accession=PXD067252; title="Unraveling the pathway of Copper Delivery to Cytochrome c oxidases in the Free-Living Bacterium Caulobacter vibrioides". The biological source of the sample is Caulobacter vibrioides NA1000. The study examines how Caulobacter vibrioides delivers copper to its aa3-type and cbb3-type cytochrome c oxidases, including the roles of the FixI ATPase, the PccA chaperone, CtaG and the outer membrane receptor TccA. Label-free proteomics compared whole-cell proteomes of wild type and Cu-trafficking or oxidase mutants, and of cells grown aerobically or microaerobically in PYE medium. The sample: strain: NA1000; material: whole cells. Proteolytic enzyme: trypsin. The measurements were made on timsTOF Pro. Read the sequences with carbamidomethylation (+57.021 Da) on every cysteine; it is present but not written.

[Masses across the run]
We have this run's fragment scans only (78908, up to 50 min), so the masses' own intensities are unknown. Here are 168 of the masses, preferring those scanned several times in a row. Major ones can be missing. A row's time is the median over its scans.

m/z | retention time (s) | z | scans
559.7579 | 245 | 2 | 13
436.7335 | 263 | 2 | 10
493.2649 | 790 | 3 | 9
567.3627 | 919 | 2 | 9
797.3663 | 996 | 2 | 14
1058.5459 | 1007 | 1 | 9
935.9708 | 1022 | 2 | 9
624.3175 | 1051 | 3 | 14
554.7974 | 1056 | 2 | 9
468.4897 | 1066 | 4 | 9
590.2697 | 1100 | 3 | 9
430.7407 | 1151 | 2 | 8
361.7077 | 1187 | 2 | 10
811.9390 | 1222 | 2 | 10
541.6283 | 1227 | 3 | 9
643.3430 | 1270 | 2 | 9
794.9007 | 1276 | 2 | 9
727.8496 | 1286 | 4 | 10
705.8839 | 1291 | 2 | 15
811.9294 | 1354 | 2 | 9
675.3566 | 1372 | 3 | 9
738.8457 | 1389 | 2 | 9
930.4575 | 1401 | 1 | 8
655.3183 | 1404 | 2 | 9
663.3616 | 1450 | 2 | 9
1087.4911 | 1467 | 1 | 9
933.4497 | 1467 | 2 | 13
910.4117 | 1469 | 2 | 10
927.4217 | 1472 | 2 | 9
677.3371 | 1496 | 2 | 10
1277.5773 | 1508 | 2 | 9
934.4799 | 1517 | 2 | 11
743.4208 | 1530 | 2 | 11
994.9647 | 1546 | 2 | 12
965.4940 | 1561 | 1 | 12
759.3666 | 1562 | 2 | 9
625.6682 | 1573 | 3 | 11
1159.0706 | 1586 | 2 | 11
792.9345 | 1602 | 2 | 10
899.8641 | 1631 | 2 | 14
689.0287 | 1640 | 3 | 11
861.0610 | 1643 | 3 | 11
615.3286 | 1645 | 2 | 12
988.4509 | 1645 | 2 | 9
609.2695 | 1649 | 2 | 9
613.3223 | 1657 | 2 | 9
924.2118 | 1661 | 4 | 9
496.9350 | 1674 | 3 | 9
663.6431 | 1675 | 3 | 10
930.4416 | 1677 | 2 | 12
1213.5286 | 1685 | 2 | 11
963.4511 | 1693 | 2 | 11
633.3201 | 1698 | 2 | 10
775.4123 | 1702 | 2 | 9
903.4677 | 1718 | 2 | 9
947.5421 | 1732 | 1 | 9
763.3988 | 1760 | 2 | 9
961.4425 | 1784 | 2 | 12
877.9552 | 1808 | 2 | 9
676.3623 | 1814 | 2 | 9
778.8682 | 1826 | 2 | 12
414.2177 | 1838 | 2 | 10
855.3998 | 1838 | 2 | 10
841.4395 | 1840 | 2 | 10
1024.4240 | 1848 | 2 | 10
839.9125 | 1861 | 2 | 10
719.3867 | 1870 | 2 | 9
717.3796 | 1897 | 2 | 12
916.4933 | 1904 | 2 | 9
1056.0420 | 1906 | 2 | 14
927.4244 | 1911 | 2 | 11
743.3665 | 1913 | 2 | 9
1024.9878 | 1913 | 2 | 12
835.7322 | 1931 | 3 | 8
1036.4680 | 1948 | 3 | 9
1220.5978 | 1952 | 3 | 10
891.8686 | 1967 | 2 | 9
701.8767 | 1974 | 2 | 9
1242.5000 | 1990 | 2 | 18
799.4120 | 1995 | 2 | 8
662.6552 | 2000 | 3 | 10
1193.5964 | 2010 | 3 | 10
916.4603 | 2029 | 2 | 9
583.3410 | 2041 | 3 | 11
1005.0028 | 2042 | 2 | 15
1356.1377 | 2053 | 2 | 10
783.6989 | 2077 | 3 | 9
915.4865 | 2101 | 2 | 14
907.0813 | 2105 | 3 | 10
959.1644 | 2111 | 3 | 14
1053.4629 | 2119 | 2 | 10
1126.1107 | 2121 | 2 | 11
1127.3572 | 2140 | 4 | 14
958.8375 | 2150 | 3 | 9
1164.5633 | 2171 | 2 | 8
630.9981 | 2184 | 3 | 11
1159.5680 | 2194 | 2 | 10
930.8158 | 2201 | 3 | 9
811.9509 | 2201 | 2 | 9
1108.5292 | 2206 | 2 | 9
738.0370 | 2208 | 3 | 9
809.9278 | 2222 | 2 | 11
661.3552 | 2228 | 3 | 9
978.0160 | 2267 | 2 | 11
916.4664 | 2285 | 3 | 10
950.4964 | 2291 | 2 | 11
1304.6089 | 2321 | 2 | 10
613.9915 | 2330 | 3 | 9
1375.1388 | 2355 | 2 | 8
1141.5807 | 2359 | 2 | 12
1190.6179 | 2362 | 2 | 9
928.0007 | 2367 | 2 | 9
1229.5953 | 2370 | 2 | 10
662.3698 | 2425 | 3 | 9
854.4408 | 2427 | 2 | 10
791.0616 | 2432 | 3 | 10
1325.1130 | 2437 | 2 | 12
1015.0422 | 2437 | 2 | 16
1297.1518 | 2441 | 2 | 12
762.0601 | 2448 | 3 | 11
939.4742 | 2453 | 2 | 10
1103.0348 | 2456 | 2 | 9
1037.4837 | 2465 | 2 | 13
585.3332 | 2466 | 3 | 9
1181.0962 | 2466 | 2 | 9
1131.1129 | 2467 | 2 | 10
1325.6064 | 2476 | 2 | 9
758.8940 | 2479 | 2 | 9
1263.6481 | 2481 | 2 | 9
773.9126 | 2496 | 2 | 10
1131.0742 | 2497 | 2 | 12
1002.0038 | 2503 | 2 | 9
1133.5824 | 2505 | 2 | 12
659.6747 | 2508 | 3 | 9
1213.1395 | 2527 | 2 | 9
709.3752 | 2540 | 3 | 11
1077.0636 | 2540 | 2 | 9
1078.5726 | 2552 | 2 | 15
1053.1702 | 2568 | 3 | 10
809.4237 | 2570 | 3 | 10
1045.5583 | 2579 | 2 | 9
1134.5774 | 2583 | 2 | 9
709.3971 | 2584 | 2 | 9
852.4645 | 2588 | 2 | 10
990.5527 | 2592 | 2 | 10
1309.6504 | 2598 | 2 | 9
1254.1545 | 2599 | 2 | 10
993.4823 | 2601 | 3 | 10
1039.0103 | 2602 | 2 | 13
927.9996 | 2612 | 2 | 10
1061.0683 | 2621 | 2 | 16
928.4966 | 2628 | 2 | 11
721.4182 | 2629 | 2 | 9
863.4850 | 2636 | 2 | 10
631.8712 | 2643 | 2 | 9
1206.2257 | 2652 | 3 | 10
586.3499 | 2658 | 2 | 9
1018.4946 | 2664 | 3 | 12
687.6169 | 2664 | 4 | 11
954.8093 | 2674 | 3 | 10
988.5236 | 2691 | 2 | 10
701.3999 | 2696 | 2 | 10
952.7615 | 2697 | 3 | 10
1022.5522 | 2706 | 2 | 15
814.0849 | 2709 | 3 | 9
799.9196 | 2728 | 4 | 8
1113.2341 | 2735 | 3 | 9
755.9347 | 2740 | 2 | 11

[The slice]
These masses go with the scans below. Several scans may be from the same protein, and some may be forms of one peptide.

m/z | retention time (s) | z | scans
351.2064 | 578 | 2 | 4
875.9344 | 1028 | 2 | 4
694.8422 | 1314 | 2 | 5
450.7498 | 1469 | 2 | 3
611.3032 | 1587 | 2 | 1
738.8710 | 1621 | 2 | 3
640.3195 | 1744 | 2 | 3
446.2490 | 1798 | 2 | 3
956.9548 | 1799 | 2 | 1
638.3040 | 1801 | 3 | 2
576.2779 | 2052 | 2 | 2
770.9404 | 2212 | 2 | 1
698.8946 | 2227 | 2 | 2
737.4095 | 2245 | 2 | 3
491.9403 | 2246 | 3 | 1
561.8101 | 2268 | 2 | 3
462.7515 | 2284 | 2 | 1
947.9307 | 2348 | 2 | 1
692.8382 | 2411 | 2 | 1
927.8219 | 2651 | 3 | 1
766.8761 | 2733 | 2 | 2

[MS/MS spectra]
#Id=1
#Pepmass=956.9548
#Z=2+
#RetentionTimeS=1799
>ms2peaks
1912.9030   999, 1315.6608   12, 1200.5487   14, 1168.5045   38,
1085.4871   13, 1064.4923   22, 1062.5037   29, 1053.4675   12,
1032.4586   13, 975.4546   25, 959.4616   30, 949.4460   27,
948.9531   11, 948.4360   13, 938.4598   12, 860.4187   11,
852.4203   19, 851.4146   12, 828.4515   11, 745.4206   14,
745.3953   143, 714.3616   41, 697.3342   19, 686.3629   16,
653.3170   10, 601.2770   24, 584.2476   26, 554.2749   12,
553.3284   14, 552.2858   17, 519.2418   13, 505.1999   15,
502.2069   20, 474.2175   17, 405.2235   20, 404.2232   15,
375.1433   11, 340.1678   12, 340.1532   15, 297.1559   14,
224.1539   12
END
Peptide call: NGACVVIHSDDPIMTQR
Probability: 0.99
Source protein: Imidazolonepropionase related amidohydrolase (CCNA_02050, A0A0H3C824)
Assignments:
ion	m/z
y3	404.22
y6	745.40
y7	860.42
y8	975.45
y9	1062.50
b5	502.21
b6	601.28
b7	714.36
b8	851.41
b9	938.46
b10	1053.47
b11	1168.50
b6-NH3	584.25
b7-NH3	697.33
a7	686.36
parent-NH3(2+)	948.44
parent	1912.90

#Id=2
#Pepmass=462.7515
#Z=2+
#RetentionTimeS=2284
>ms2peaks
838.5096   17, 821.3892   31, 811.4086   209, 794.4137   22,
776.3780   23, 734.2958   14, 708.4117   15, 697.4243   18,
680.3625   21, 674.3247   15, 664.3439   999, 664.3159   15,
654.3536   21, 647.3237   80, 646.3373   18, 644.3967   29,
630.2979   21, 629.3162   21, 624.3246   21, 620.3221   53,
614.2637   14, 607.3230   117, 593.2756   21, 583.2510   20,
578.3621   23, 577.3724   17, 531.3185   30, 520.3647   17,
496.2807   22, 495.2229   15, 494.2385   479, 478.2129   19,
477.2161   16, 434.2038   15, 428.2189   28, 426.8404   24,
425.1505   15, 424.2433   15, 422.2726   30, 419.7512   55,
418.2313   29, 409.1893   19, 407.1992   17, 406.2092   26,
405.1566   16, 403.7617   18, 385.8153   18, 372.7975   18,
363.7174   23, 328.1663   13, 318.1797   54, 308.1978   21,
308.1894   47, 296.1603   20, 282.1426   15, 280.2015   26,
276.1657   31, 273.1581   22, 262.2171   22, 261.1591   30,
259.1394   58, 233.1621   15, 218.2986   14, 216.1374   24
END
Peptide call: LFGLSMTR
Probability: 0.99
Source protein: Lipoprotein (CCNA_01373, A0A0H3C750)
Assignments:
ion	m/z
y2	276.17
y4	494.24
y5	607.32
y6	664.34
y7	811.41
y7(2+)	406.21
b2	261.16
b3	318.18
y2-NH3	259.14
y4-NH3	477.22
y6-H2O	646.34
a2	233.16

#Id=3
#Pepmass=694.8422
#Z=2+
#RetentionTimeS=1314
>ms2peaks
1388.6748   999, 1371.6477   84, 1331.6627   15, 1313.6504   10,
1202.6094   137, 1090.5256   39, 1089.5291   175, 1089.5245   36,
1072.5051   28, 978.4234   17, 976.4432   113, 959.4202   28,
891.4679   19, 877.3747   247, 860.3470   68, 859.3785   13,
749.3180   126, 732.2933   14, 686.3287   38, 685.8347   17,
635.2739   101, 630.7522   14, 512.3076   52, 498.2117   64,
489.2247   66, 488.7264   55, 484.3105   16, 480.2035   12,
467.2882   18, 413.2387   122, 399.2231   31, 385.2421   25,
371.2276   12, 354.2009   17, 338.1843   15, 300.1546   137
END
Peptide call: GEILVQNHCYR
Probability: 0.99
Source protein: Imidazolonepropionase related amidohydrolase (CCNA_02050, A0A0H3C824)
Assignments:
ion	m/z
y2	338.18
y3	498.21
y4	635.27
y5	749.32
y6	877.37
y7	976.44
y7(2+)	488.73
y8	1089.52
y9	1202.61
y10	1331.66
b3	300.15
b4	413.24
b5	512.31
b8	891.47
y5-NH3	732.29
y6-NH3	860.35
y7-NH3	959.42
y7-NH3(2+)	480.20
y8-NH3	1072.51
y10-H2O	1313.65
a4	385.24
a5	484.31
parent-H2O(2+)	685.83
parent-NH3(2+)	686.33
parent	1388.67
y7(2+) 13C	489.22
y8 13C	1090.53

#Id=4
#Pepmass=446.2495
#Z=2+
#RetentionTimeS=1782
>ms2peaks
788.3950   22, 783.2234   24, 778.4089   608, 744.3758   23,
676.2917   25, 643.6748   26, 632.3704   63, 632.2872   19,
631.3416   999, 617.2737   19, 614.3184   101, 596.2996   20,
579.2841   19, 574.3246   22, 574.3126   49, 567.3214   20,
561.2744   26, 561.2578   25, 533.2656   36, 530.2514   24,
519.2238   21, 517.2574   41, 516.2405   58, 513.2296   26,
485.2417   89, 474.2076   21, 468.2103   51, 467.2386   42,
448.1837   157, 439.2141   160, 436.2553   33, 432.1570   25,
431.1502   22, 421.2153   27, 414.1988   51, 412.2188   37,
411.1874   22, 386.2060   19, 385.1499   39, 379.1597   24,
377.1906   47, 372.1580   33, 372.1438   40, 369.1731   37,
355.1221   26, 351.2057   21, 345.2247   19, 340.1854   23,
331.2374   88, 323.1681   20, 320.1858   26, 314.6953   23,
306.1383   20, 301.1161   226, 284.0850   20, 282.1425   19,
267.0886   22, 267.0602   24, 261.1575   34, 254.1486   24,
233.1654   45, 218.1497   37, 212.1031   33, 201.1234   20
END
Peptide call: LFGQDLAK
Probability: 0.98
Source protein: ABC transporter ATP-binding protein (CCNA_01835, A0A0H3CAF2)
Assignments:
ion	m/z
y2	218.15
y3	331.24
y5	574.32
y6	631.34
y7	778.41
b2	261.16
b5	561.27
y2-NH3	201.12
y6-NH3	614.32
a2	233.17
int GQD	301.12
int GQDL	414.20
int FGQD	448.18

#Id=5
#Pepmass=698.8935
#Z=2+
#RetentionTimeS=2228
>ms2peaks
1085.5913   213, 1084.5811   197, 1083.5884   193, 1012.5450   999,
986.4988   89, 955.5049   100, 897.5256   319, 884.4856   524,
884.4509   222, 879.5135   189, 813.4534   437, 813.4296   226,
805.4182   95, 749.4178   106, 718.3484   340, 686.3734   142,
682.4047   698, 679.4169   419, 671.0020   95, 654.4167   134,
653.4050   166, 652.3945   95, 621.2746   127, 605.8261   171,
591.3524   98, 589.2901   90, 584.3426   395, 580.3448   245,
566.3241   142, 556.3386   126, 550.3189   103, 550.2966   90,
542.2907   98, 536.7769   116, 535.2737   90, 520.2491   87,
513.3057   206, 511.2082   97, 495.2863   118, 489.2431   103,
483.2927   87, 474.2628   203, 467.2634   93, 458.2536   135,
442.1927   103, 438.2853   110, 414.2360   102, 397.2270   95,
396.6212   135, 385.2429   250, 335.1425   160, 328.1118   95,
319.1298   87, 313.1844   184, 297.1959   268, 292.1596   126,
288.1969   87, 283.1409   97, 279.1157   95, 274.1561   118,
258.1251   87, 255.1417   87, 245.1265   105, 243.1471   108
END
Peptide call: VTLAGAALPEADIR
Probability: 0.90
Source protein: Lipoprotein (CCNA_01373, A0A0H3C750)
Assignments:
ion	m/z
y4	474.26
y7	813.45
y8	884.49
y9	955.50
y10	1012.55
y11	1083.59
y11(2+)	542.29
b4	385.24
b6	513.31
b7	584.34
b6-H2O	495.29
b7-H2O	566.32
b8-H2O	679.42

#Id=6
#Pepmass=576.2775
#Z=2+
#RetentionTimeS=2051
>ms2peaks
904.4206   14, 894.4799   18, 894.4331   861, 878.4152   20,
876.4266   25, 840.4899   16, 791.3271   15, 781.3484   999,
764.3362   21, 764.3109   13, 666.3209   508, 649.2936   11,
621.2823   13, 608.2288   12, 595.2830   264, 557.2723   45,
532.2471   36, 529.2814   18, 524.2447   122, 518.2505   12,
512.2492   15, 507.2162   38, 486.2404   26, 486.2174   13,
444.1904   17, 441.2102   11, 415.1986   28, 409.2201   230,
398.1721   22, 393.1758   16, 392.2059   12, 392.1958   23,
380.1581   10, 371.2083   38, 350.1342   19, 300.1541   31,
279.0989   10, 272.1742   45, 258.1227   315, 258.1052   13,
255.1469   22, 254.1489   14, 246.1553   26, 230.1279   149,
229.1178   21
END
Peptide call: AWIDAADYAR
Probability: 0.99
Source protein: Imidazolonepropionase related amidohydrolase (CCNA_02050, A0A0H3C824)
Assignments:
ion	m/z
y2	246.16
y3	409.22
y4	524.24
y5	595.28
y6	666.32
y7	781.35
y8	894.43
b2	258.12
b3	371.21
b4	486.24
b5	557.27
y3-NH3	392.20
y4-NH3	507.22
y6-NH3	649.29
y8-H2O	876.43
y9-NH3(2+)	532.25
a2	230.13
a5	529.28
int ID	229.12
int DY	279.10
int IDA	300.15
int ADY	350.13
int WID	415.20

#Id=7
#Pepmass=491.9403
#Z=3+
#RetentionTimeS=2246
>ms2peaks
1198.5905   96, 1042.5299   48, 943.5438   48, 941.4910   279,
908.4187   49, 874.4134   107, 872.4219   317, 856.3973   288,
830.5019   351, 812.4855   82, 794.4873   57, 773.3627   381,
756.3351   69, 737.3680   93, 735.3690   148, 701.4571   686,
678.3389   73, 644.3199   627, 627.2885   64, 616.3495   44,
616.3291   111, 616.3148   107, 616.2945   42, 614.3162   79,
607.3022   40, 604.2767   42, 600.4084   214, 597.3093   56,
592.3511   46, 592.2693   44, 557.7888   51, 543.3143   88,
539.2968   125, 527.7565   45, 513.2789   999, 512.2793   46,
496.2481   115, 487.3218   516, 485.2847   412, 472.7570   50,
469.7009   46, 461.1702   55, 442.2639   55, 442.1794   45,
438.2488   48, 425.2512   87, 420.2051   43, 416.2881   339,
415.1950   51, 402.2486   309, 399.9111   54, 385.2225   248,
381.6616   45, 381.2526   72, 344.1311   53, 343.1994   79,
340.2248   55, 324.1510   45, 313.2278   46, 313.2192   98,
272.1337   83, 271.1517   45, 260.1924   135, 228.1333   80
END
Peptide call: RDLQMETLAGVLK
Probability: 0.99
Source protein: Imidazolonepropionase related amidohydrolase (CCNA_02050, A0A0H3C824)
Assignments:
ion	m/z
y4	416.29
y5	487.32
y6	600.41
y7	701.46
y8	830.50
b2	272.13
b3	385.22
b4	513.28
b5	644.32
b6	773.36
b7	874.41
y8-H2O	812.49
y9-NH3(2+)	472.76
b4-NH3	496.25
b5-NH3	627.29
b6-NH3	756.34
b7-H2O	856.40
a4	485.28
a5	616.33
int AGV	228.13
int TLAG	343.20
Probable second peptide in the scan: TFLAVAHGAGMLMR, 3+, precursor 492.26. Ions: y5 607.30, y7 735.37, y8 872.42, y10 1042.53

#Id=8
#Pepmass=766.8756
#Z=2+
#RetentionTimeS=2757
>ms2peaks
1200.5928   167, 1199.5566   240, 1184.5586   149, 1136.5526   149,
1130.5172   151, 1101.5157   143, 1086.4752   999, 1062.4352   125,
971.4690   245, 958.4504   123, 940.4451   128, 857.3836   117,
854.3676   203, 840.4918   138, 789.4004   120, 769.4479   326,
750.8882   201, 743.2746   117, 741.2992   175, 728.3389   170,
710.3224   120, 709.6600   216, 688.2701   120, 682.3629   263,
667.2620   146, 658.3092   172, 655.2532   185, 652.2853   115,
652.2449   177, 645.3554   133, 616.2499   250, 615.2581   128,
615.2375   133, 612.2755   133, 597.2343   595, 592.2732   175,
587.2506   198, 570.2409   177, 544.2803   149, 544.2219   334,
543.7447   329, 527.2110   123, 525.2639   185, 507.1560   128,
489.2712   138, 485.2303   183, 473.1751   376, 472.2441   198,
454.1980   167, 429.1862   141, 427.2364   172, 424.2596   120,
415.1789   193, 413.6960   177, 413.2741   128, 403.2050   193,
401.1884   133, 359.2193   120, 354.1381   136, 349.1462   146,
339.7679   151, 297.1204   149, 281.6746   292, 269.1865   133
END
Peptide call: AGNWDAGSLVDLLMA
Probability: 0.90
Source protein: ATP-dependent dethiobiotin synthetase BioD (bioD, B8GVE1)
Assignments:
ion	m/z
b4	429.19
b5	544.22
b6	615.26
b10	971.47
b11	1086.48
b12	1199.56
y5-H2O	544.28
b6-H2O	597.23
b7-NH3	655.25
b8-H2O	741.30
b9-H2O	854.37

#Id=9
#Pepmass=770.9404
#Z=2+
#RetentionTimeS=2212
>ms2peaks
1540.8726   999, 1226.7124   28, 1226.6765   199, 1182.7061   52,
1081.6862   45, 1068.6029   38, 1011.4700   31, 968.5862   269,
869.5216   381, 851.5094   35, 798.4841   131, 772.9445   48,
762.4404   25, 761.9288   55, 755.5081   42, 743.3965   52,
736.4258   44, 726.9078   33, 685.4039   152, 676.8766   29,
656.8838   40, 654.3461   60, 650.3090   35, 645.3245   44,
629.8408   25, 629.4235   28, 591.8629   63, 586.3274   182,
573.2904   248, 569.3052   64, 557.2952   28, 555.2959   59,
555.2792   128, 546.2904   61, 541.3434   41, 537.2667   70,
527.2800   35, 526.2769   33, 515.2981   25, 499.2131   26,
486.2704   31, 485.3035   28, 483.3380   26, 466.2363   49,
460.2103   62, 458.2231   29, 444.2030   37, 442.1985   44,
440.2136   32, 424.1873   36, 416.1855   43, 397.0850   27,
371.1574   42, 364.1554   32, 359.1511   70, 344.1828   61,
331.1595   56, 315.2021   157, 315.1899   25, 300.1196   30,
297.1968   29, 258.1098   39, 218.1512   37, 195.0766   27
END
Peptide call: ASAETLVALVRDPAK
Probability: 0.99
Source protein: Triphenylmethane reductase (TMR)-like protein (CCNA_03480, A0A0H3CDD8)
Assignments:
ion	m/z
y2	218.15
y3	315.20
y5	586.33
y6	685.40
y7	798.48
y8	869.52
y9	968.59
y10	1081.69
y10(2+)	541.34
y11	1182.71
y11(2+)	591.86
b4	359.15
b5	460.21
b6	573.29
b8	743.40
b12	1226.68
y5-NH3	569.31
y8-H2O	851.51
y14-NH3(2+)	726.91
b5-H2O	442.20
b6-H2O	555.28
b7-H2O	654.35
a4	331.16
parent-H2O(2+)	761.93
parent	1540.87
int ETL	344.18

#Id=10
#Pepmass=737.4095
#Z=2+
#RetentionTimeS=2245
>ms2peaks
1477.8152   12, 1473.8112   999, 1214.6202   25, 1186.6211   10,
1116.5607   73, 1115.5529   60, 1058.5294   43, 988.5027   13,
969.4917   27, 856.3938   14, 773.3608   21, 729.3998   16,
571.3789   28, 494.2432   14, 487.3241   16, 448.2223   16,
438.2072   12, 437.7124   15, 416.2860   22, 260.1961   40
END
The same neutral mass as scan 7, in a different charge state and at about the same time. Recurring here: scan 7's b6, y4 and y5.
Peptide call: RDLQMETLAGVLK
Probability: 0.99
Source protein: Imidazolonepropionase related amidohydrolase (CCNA_02050, A0A0H3C824)
Assignments:
ion	m/z
y2	260.20
y4	416.29
y5	487.32
b6	773.36
b7(2+)	437.71
b9	1058.53
b10	1115.55
b11	1214.62
b7-H2O	856.39
b8-H2O	969.49
a11	1186.62
parent	1473.81
b10 13C	1116.56

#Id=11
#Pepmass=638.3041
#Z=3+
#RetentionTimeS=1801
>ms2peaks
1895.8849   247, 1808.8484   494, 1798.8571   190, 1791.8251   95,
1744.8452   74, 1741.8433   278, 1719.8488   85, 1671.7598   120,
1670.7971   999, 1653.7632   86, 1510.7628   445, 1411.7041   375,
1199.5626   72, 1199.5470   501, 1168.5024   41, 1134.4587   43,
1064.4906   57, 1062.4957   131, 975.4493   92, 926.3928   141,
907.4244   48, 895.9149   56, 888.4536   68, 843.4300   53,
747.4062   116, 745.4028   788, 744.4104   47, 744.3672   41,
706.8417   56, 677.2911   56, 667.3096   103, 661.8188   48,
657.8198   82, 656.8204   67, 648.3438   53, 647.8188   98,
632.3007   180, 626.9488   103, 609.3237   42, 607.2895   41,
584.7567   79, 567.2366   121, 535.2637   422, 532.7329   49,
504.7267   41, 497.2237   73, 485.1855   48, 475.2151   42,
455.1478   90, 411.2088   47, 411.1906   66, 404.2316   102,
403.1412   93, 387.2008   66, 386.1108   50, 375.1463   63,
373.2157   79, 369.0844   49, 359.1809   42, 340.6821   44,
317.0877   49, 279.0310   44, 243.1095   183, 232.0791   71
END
Same neutral mass as scan 1, in a different charge state and at about the same time. Recurring here: scan 1's b11, y3, y6, y8 and y9.
Peptide call: NGACVVIHSDDPIMTQR
Probability: 0.99
Source protein: Imidazolonepropionase related amidohydrolase (CCNA_02050, A0A0H3C824)
Assignments:
ion	m/z
y3	404.23
y4	535.26
y5	648.34
y6	745.40
y8	975.45
y9	1062.50
y10	1199.55
y11(2+)	656.82
y12	1411.70
y13	1510.76
y14	1670.80
y15	1741.84
y16	1798.86
b3	243.11
b4	403.14
b11	1168.50
b11(2+)	584.76
y3-NH3	387.20
y11-H2O(2+)	647.82
y14-NH3	1653.76
b4-NH3	386.11
b5-NH3	485.19
a4	375.15
parent-H2O(3+)	632.30

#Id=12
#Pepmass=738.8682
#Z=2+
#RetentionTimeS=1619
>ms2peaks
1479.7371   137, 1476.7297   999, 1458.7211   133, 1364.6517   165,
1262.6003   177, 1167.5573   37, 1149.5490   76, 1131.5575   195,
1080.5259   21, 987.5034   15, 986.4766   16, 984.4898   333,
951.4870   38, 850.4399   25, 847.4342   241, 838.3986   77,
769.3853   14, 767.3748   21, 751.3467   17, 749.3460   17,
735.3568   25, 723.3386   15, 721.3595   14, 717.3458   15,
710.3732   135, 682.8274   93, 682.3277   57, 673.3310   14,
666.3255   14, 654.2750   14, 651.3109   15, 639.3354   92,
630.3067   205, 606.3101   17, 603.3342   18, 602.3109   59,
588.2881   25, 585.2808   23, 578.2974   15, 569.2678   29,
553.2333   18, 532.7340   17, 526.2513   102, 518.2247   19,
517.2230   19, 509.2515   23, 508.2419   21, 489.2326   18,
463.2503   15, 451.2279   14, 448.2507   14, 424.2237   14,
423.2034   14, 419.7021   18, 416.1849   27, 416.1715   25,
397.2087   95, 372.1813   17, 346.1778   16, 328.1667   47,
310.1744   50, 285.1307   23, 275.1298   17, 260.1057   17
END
Peptide call: ITMFHHAIESYK
Probability: 0.99
Source protein: Imidazolonepropionase related amidohydrolase (CCNA_02050, A0A0H3C824)
Assignments:
ion	m/z
y2	310.17
y3	397.21
y4	526.25
y5	639.34
y6	710.37
y7	847.43
y7(2+)	424.22
y8	984.49
y9	1131.56
y10	1262.60
y11(2+)	682.33
b3	346.18
b5	630.31
b6	767.37
b7	838.40
b7(2+)	419.70
b8	951.49
b9	1080.53
b10	1167.56
y4-H2O	508.24
b3-H2O	328.17
b6-H2O	749.35
b10-H2O	1149.55
a5	602.31
parent	1476.73
int HAIE	451.23
int TMFH	517.22
int MFHH	553.23
y11(2+) 13C	682.83

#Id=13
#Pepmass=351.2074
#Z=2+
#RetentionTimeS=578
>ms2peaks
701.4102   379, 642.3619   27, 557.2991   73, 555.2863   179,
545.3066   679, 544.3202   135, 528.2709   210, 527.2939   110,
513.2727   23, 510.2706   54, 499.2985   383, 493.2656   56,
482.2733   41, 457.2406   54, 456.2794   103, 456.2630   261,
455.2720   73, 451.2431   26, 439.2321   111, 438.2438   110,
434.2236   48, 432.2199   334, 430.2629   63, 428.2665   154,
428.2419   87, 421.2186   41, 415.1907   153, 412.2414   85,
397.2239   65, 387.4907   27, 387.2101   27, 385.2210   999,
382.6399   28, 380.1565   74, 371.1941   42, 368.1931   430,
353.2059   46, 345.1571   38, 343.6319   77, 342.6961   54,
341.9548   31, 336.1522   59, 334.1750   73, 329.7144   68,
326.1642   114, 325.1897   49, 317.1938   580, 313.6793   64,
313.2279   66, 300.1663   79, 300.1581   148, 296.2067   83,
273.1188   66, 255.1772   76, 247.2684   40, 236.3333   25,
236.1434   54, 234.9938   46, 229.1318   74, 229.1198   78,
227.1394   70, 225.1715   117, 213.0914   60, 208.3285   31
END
Peptide call: none found

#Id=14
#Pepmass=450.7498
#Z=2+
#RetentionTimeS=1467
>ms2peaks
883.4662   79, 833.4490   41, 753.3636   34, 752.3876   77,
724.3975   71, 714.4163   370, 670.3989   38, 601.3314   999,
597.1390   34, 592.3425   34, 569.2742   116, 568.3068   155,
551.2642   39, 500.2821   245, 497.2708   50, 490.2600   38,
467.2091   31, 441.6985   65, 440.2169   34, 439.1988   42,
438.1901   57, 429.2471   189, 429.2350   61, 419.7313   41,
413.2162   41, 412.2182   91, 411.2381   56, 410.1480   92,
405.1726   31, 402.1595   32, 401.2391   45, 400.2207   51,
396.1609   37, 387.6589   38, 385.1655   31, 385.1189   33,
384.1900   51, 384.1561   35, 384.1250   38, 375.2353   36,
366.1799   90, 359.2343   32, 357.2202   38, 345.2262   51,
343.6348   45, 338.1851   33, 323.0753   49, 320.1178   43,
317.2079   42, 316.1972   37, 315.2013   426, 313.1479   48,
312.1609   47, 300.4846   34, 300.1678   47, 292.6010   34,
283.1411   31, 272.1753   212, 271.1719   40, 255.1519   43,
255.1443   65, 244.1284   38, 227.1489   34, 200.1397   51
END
Peptide call: WITANPAK
Probability: 0.99
Source protein: Imidazolonepropionase related amidohydrolase (CCNA_02050, A0A0H3C824)
Assignments:
ion	m/z
y3	315.20
y4	429.25
y5	500.28
y6	601.33
y7	714.42
b2	300.17
y2-H2O	200.14
y4-H2O	411.24
y4-NH3	412.22
b5-NH3	569.27
a2	272.18
int ANP	283.14
int TANP	384.19
int ITAN	400.22

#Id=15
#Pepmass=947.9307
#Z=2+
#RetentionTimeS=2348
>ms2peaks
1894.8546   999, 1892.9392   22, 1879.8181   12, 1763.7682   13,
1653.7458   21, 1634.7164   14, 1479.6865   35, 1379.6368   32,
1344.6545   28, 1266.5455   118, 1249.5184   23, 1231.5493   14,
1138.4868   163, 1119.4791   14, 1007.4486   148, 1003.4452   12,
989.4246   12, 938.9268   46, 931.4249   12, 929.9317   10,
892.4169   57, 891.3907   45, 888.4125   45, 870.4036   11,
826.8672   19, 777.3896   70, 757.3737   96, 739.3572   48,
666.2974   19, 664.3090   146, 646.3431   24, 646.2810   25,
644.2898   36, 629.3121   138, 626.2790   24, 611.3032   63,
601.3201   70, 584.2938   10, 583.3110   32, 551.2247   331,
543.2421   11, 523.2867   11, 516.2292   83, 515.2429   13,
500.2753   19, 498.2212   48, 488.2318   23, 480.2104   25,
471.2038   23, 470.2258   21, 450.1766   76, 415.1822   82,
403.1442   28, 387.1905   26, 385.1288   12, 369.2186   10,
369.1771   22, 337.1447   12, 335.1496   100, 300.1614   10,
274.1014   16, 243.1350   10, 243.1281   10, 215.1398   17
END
Peptide call: LEGDTLQMDDLITDCR
Probability: 0.99
Source protein: ATP-dependent dethiobiotin synthetase BioD (bioD, B8GVE1)
Assignments:
ion	m/z
y2	335.15
y3	450.18
y4	551.22
y5	664.31
y6	777.39
y7	892.42
y8	1007.45
y9	1138.49
y10	1266.55
y11	1379.64
y14(2+)	826.87
y15(2+)	891.39
b2	243.14
b4	415.18
b5	516.23
b6	629.31
b7	757.37
b8	888.41
b9	1003.45
b11	1231.55
y10-NH3	1249.52
y14-H2O	1634.72
y15-H2O	1763.77
b5-H2O	498.22
b6-H2O	611.30
b7-H2O	739.36
b8-H2O	870.40
a2	215.14
a4	387.19
a5	488.23
a6	601.32
parent-H2O(2+)	938.93
parent	1894.85
int GDT	274.10
int EGDT	403.14

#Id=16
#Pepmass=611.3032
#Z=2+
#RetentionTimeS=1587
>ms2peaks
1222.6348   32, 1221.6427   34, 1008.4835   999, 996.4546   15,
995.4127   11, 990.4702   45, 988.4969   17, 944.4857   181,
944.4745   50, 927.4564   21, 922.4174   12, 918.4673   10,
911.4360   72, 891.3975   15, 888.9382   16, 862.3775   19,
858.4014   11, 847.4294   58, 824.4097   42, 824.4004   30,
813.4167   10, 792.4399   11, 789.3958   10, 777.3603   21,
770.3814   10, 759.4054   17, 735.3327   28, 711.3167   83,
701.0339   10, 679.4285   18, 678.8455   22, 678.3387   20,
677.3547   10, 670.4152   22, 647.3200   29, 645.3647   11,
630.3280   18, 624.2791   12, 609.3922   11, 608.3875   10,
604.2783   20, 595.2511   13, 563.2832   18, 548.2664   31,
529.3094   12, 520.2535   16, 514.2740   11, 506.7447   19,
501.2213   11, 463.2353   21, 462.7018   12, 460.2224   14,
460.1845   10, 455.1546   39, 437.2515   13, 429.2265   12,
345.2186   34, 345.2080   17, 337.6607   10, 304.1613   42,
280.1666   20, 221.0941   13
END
Peptide call: NVPSLTM[Oxidation]QGMK
Probability: 0.95
Source protein: Imidazolonepropionase related amidohydrolase (CCNA_02050, A0A0H3C824)
Assignments:
ion	m/z
y4	463.24
y6	711.32
y7	824.40
y8	911.44
y9	1008.48
y6-CH4SO	647.32
y8-CH4SO	847.43
y9-CH4SO	944.49
y9-H2O	990.47

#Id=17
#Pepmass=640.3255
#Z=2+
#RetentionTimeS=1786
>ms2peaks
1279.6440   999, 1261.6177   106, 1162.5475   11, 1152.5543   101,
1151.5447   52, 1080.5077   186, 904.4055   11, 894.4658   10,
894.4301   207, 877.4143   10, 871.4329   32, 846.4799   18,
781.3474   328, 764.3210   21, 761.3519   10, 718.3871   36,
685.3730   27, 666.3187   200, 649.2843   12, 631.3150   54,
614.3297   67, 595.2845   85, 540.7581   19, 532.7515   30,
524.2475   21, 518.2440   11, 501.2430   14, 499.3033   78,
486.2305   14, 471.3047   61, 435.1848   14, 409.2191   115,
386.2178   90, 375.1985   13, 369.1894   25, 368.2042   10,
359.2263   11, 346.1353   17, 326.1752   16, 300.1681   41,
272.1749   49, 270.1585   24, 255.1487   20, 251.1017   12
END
Against scan 6, this peptide measures about 128.10 Da heavier. Shared peaks include scan 6's y3, y4, y5, y6, y7 and y8. Shifted by that mass: that scan's b2 to 386.22 (b3 here), b3 to 499.30 (b4 here), b4 to 614.33 (b5 here), b5 to 685.37 (b6 here).
Peptide call: KAWIDAADYAR
Probability: 0.99
Source protein: Imidazolonepropionase related amidohydrolase (CCNA_02050, A0A0H3C824)
Assignments:
ion	m/z
y3	409.22
y4	524.25
y5	595.28
y6	666.32
y7	781.35
y8	894.43
y9	1080.51
y9(2+)	540.76
y10	1151.54
b3	386.22
b4	499.30
b5	614.33
b6	685.37
b8	871.43
y6-NH3	649.28
y7-NH3	764.32
y8-NH3	877.41
b3-H2O	368.20
b3-NH3	369.19
a4	471.30
parent-H2O(2+)	631.32
parent	1279.64
int WI-CO	272.17
int WI	300.17
Probable second peptide in the scan: DTFAKPVFAER, 2+, precursor 640.84. Ions: y3 375.20, b4 435.18, y6 718.39, y7 846.48

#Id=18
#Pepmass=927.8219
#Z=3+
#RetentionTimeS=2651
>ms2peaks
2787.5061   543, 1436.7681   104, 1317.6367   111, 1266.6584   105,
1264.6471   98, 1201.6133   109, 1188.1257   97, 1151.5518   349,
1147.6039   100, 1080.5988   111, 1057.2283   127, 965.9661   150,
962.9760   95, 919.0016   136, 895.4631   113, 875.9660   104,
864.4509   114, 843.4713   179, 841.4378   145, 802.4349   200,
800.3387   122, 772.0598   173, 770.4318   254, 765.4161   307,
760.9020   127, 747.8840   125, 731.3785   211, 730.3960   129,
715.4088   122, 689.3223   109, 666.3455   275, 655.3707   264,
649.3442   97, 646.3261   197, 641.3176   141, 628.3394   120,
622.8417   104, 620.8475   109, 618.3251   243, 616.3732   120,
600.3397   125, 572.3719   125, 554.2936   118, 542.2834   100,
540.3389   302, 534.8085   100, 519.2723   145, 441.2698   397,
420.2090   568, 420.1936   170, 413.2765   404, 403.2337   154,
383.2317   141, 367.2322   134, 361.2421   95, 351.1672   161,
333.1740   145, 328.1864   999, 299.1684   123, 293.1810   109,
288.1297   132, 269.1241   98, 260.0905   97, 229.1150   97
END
Peptide call: ATAFVGATVLTATGQQIDN[Deamidated]GVVFVSEGK
Probability: 0.85
Source protein: Imidazolonepropionase related amidohydrolase (CCNA_02050, A0A0H3C824)
Assignments:
ion	m/z
y3	333.17
y4	420.21
y5	519.27
y6	666.35
y7	765.42
y11	1151.55
y12	1264.65
b7	618.33

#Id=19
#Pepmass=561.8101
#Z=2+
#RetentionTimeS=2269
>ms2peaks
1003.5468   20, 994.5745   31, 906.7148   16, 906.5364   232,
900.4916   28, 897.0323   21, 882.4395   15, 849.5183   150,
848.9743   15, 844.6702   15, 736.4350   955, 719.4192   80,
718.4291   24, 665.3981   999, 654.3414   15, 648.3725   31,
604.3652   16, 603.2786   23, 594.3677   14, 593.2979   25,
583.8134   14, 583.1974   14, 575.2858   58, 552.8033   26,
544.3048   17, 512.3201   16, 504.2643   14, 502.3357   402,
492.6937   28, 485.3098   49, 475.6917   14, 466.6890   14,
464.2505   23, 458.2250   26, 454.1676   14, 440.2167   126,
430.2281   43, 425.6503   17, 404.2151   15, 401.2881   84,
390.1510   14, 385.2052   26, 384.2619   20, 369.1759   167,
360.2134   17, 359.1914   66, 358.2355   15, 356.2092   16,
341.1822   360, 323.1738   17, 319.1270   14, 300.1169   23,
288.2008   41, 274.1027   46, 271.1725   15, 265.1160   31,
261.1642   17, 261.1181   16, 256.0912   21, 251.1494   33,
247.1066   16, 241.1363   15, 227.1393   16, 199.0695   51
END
Peptide call: ESGLAYTLLR
Probability: 0.99
Source protein: Triphenylmethane reductase (TMR)-like protein (CCNA_03480, A0A0H3CDD8)
Assignments:
ion	m/z
y2	288.20
y3	401.29
y4	502.34
y5	665.40
y6	736.44
y7	849.52
y8	906.54
b3	274.10
b5	458.23
y2-NH3	271.17
y3-NH3	384.26
y4-NH3	485.31
y5-NH3	648.37
y6-H2O	718.43
y6-NH3(2+)	360.21
b2-H2O	199.07
b3-H2O	256.09
b4-H2O	369.18
b5-H2O	440.22
b6-H2O	603.28
a5	430.23
parent-H2O(2+)	552.80
int YT-H2O	247.11
int YT	265.12

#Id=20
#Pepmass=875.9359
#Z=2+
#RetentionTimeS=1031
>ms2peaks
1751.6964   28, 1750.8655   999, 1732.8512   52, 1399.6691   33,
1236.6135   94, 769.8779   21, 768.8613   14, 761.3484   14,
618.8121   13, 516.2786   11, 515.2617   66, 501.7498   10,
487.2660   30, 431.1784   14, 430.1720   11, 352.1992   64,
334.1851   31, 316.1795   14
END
Peptide call: LTHYPHQLSGGEQQR
Probability: 0.90
Source protein: ABC transporter ATP-binding protein (CCNA_01835, A0A0H3CAF2)
Assignments:
ion	m/z
y7	761.35
y9(2+)	501.75
y11	1236.61
y11(2+)	618.81
y12	1399.67
y13(2+)	768.86
b3	352.20
b4	515.26
b3-H2O	334.19
a4	487.27
parent	1750.87

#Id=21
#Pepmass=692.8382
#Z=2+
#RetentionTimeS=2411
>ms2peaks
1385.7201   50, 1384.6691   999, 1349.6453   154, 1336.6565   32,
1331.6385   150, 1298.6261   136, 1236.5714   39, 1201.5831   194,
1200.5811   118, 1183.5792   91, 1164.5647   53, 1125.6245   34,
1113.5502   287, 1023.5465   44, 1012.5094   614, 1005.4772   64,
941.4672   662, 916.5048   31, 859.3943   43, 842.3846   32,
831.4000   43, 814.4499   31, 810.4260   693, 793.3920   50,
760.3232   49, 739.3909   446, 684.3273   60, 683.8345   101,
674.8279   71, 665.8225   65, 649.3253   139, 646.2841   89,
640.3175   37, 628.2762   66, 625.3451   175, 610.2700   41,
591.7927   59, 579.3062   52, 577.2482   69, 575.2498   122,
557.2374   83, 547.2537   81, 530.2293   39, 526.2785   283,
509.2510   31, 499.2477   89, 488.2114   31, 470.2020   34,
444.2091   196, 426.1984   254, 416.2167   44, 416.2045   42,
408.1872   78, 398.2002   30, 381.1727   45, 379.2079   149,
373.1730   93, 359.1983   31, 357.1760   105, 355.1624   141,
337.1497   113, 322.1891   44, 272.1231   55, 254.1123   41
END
Peptide call: SPSTAMANVFGFR
Probability: 0.99
Source protein: Imidazolonepropionase related amidohydrolase (CCNA_02050, A0A0H3C824)
Assignments:
ion	m/z
y2	322.19
y3	379.21
y4	526.28
y5	625.35
y6	739.39
y7	810.43
y8	941.47
y9	1012.51
y10	1113.55
y11	1200.58
y12(2+)	649.33
b3	272.12
b4	373.17
b5	444.21
b6	575.25
b7	646.28
b8	760.32
b9	859.39
y4-NH3	509.25
y7-NH3	793.39
y11-H2O(2+)	591.79
y12-H2O(2+)	640.32
b3-H2O	254.11
b4-H2O	355.16
b5-H2O	426.20
b6-H2O	557.24
b7-H2O	628.28
b9-NH3	842.38
a5	416.22
a6	547.25
a9	831.40
parent-H2O(2+)	683.83
parent-NH3(2+)	684.33
parent	1384.67
int PSTA	357.18

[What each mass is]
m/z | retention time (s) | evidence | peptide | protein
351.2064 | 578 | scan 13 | unassigned | -
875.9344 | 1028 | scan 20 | LTHYPHQLSGGEQQR | ABC transporter ATP-binding protein (A0A0H3CAF2)
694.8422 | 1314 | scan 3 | GEILVQNHCYR | Imidazolonepropionase related amidohydrolase (A0A0H3C824)
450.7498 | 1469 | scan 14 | WITANPAK | Imidazolonepropionase related amidohydrolase (A0A0H3C824)
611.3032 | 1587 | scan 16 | NVPSLTM[Oxidation]QGMK | Imidazolonepropionase related amidohydrolase (A0A0H3C824)
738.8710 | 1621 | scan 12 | ITMFHHAIESYK | Imidazolonepropionase related amidohydrolase (A0A0H3C824)
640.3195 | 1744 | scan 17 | KAWIDAADYAR | Imidazolonepropionase related amidohydrolase (A0A0H3C824)
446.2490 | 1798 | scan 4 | LFGQDLAK | ABC transporter ATP-binding protein (A0A0H3CAF2)
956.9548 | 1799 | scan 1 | NGACVVIHSDDPIMTQR | Imidazolonepropionase related amidohydrolase (A0A0H3C824)
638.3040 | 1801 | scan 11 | NGACVVIHSDDPIMTQR | Imidazolonepropionase related amidohydrolase (A0A0H3C824)
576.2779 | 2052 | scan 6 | AWIDAADYAR | Imidazolonepropionase related amidohydrolase (A0A0H3C824)
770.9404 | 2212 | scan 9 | ASAETLVALVRDPAK | Triphenylmethane reductase (TMR)-like protein (A0A0H3CDD8)
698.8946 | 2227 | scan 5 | VTLAGAALPEADIR | Lipoprotein (A0A0H3C750)
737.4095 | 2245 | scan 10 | RDLQMETLAGVLK | Imidazolonepropionase related amidohydrolase (A0A0H3C824)
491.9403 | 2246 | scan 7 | RDLQMETLAGVLK | Imidazolonepropionase related amidohydrolase (A0A0H3C824)
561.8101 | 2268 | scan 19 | ESGLAYTLLR | Triphenylmethane reductase (TMR)-like protein (A0A0H3CDD8)
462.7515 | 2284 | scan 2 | LFGLSMTR | Lipoprotein (A0A0H3C750)
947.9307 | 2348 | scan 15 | LEGDTLQMDDLITDCR | bioD
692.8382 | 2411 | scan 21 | SPSTAMANVFGFR | Imidazolonepropionase related amidohydrolase (A0A0H3C824)
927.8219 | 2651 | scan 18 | ATAFVGATVLTATGQQIDN[Deamidated]GVVFVSEGK | Imidazolonepropionase related amidohydrolase (A0A0H3C824)
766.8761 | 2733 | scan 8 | AGNWDAGSLVDLLMA | bioD

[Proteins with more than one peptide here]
- Scans 1, 3, 6, 7, 10, 11, 12, 14, 16, 17, 18 and 21: 10 peptides of Imidazolonepropionase related amidohydrolase (CCNA_02050, A0A0H3C824). These scans cover residues 70-97, 201-211, 237-260, 280-303, 321-332, 371-387 and 414-421 of its 489 residues.
- Scans 2 and 5: 2 peptides of Lipoprotein (CCNA_01373, A0A0H3C750). These scans cover residues 62-75 and 106-113 of its 268 residues.
- Scans 4 and 20: 2 peptides of ABC transporter ATP-binding protein (CCNA_01835, A0A0H3CAF2). These scans cover residues 73-80 and 142-156 of its 228 residues.
- Scans 8 and 15: 2 peptides of ATP-dependent dethiobiotin synthetase BioD (bioD, B8GVE1). These scans cover residues 86-101 and 205-219 of its 219 residues.
- Scans 9 and 19: 2 peptides of Triphenylmethane reductase (TMR)-like protein (CCNA_03480, A0A0H3CDD8). These scans cover residues 25-39 and 126-135 of its 284 residues.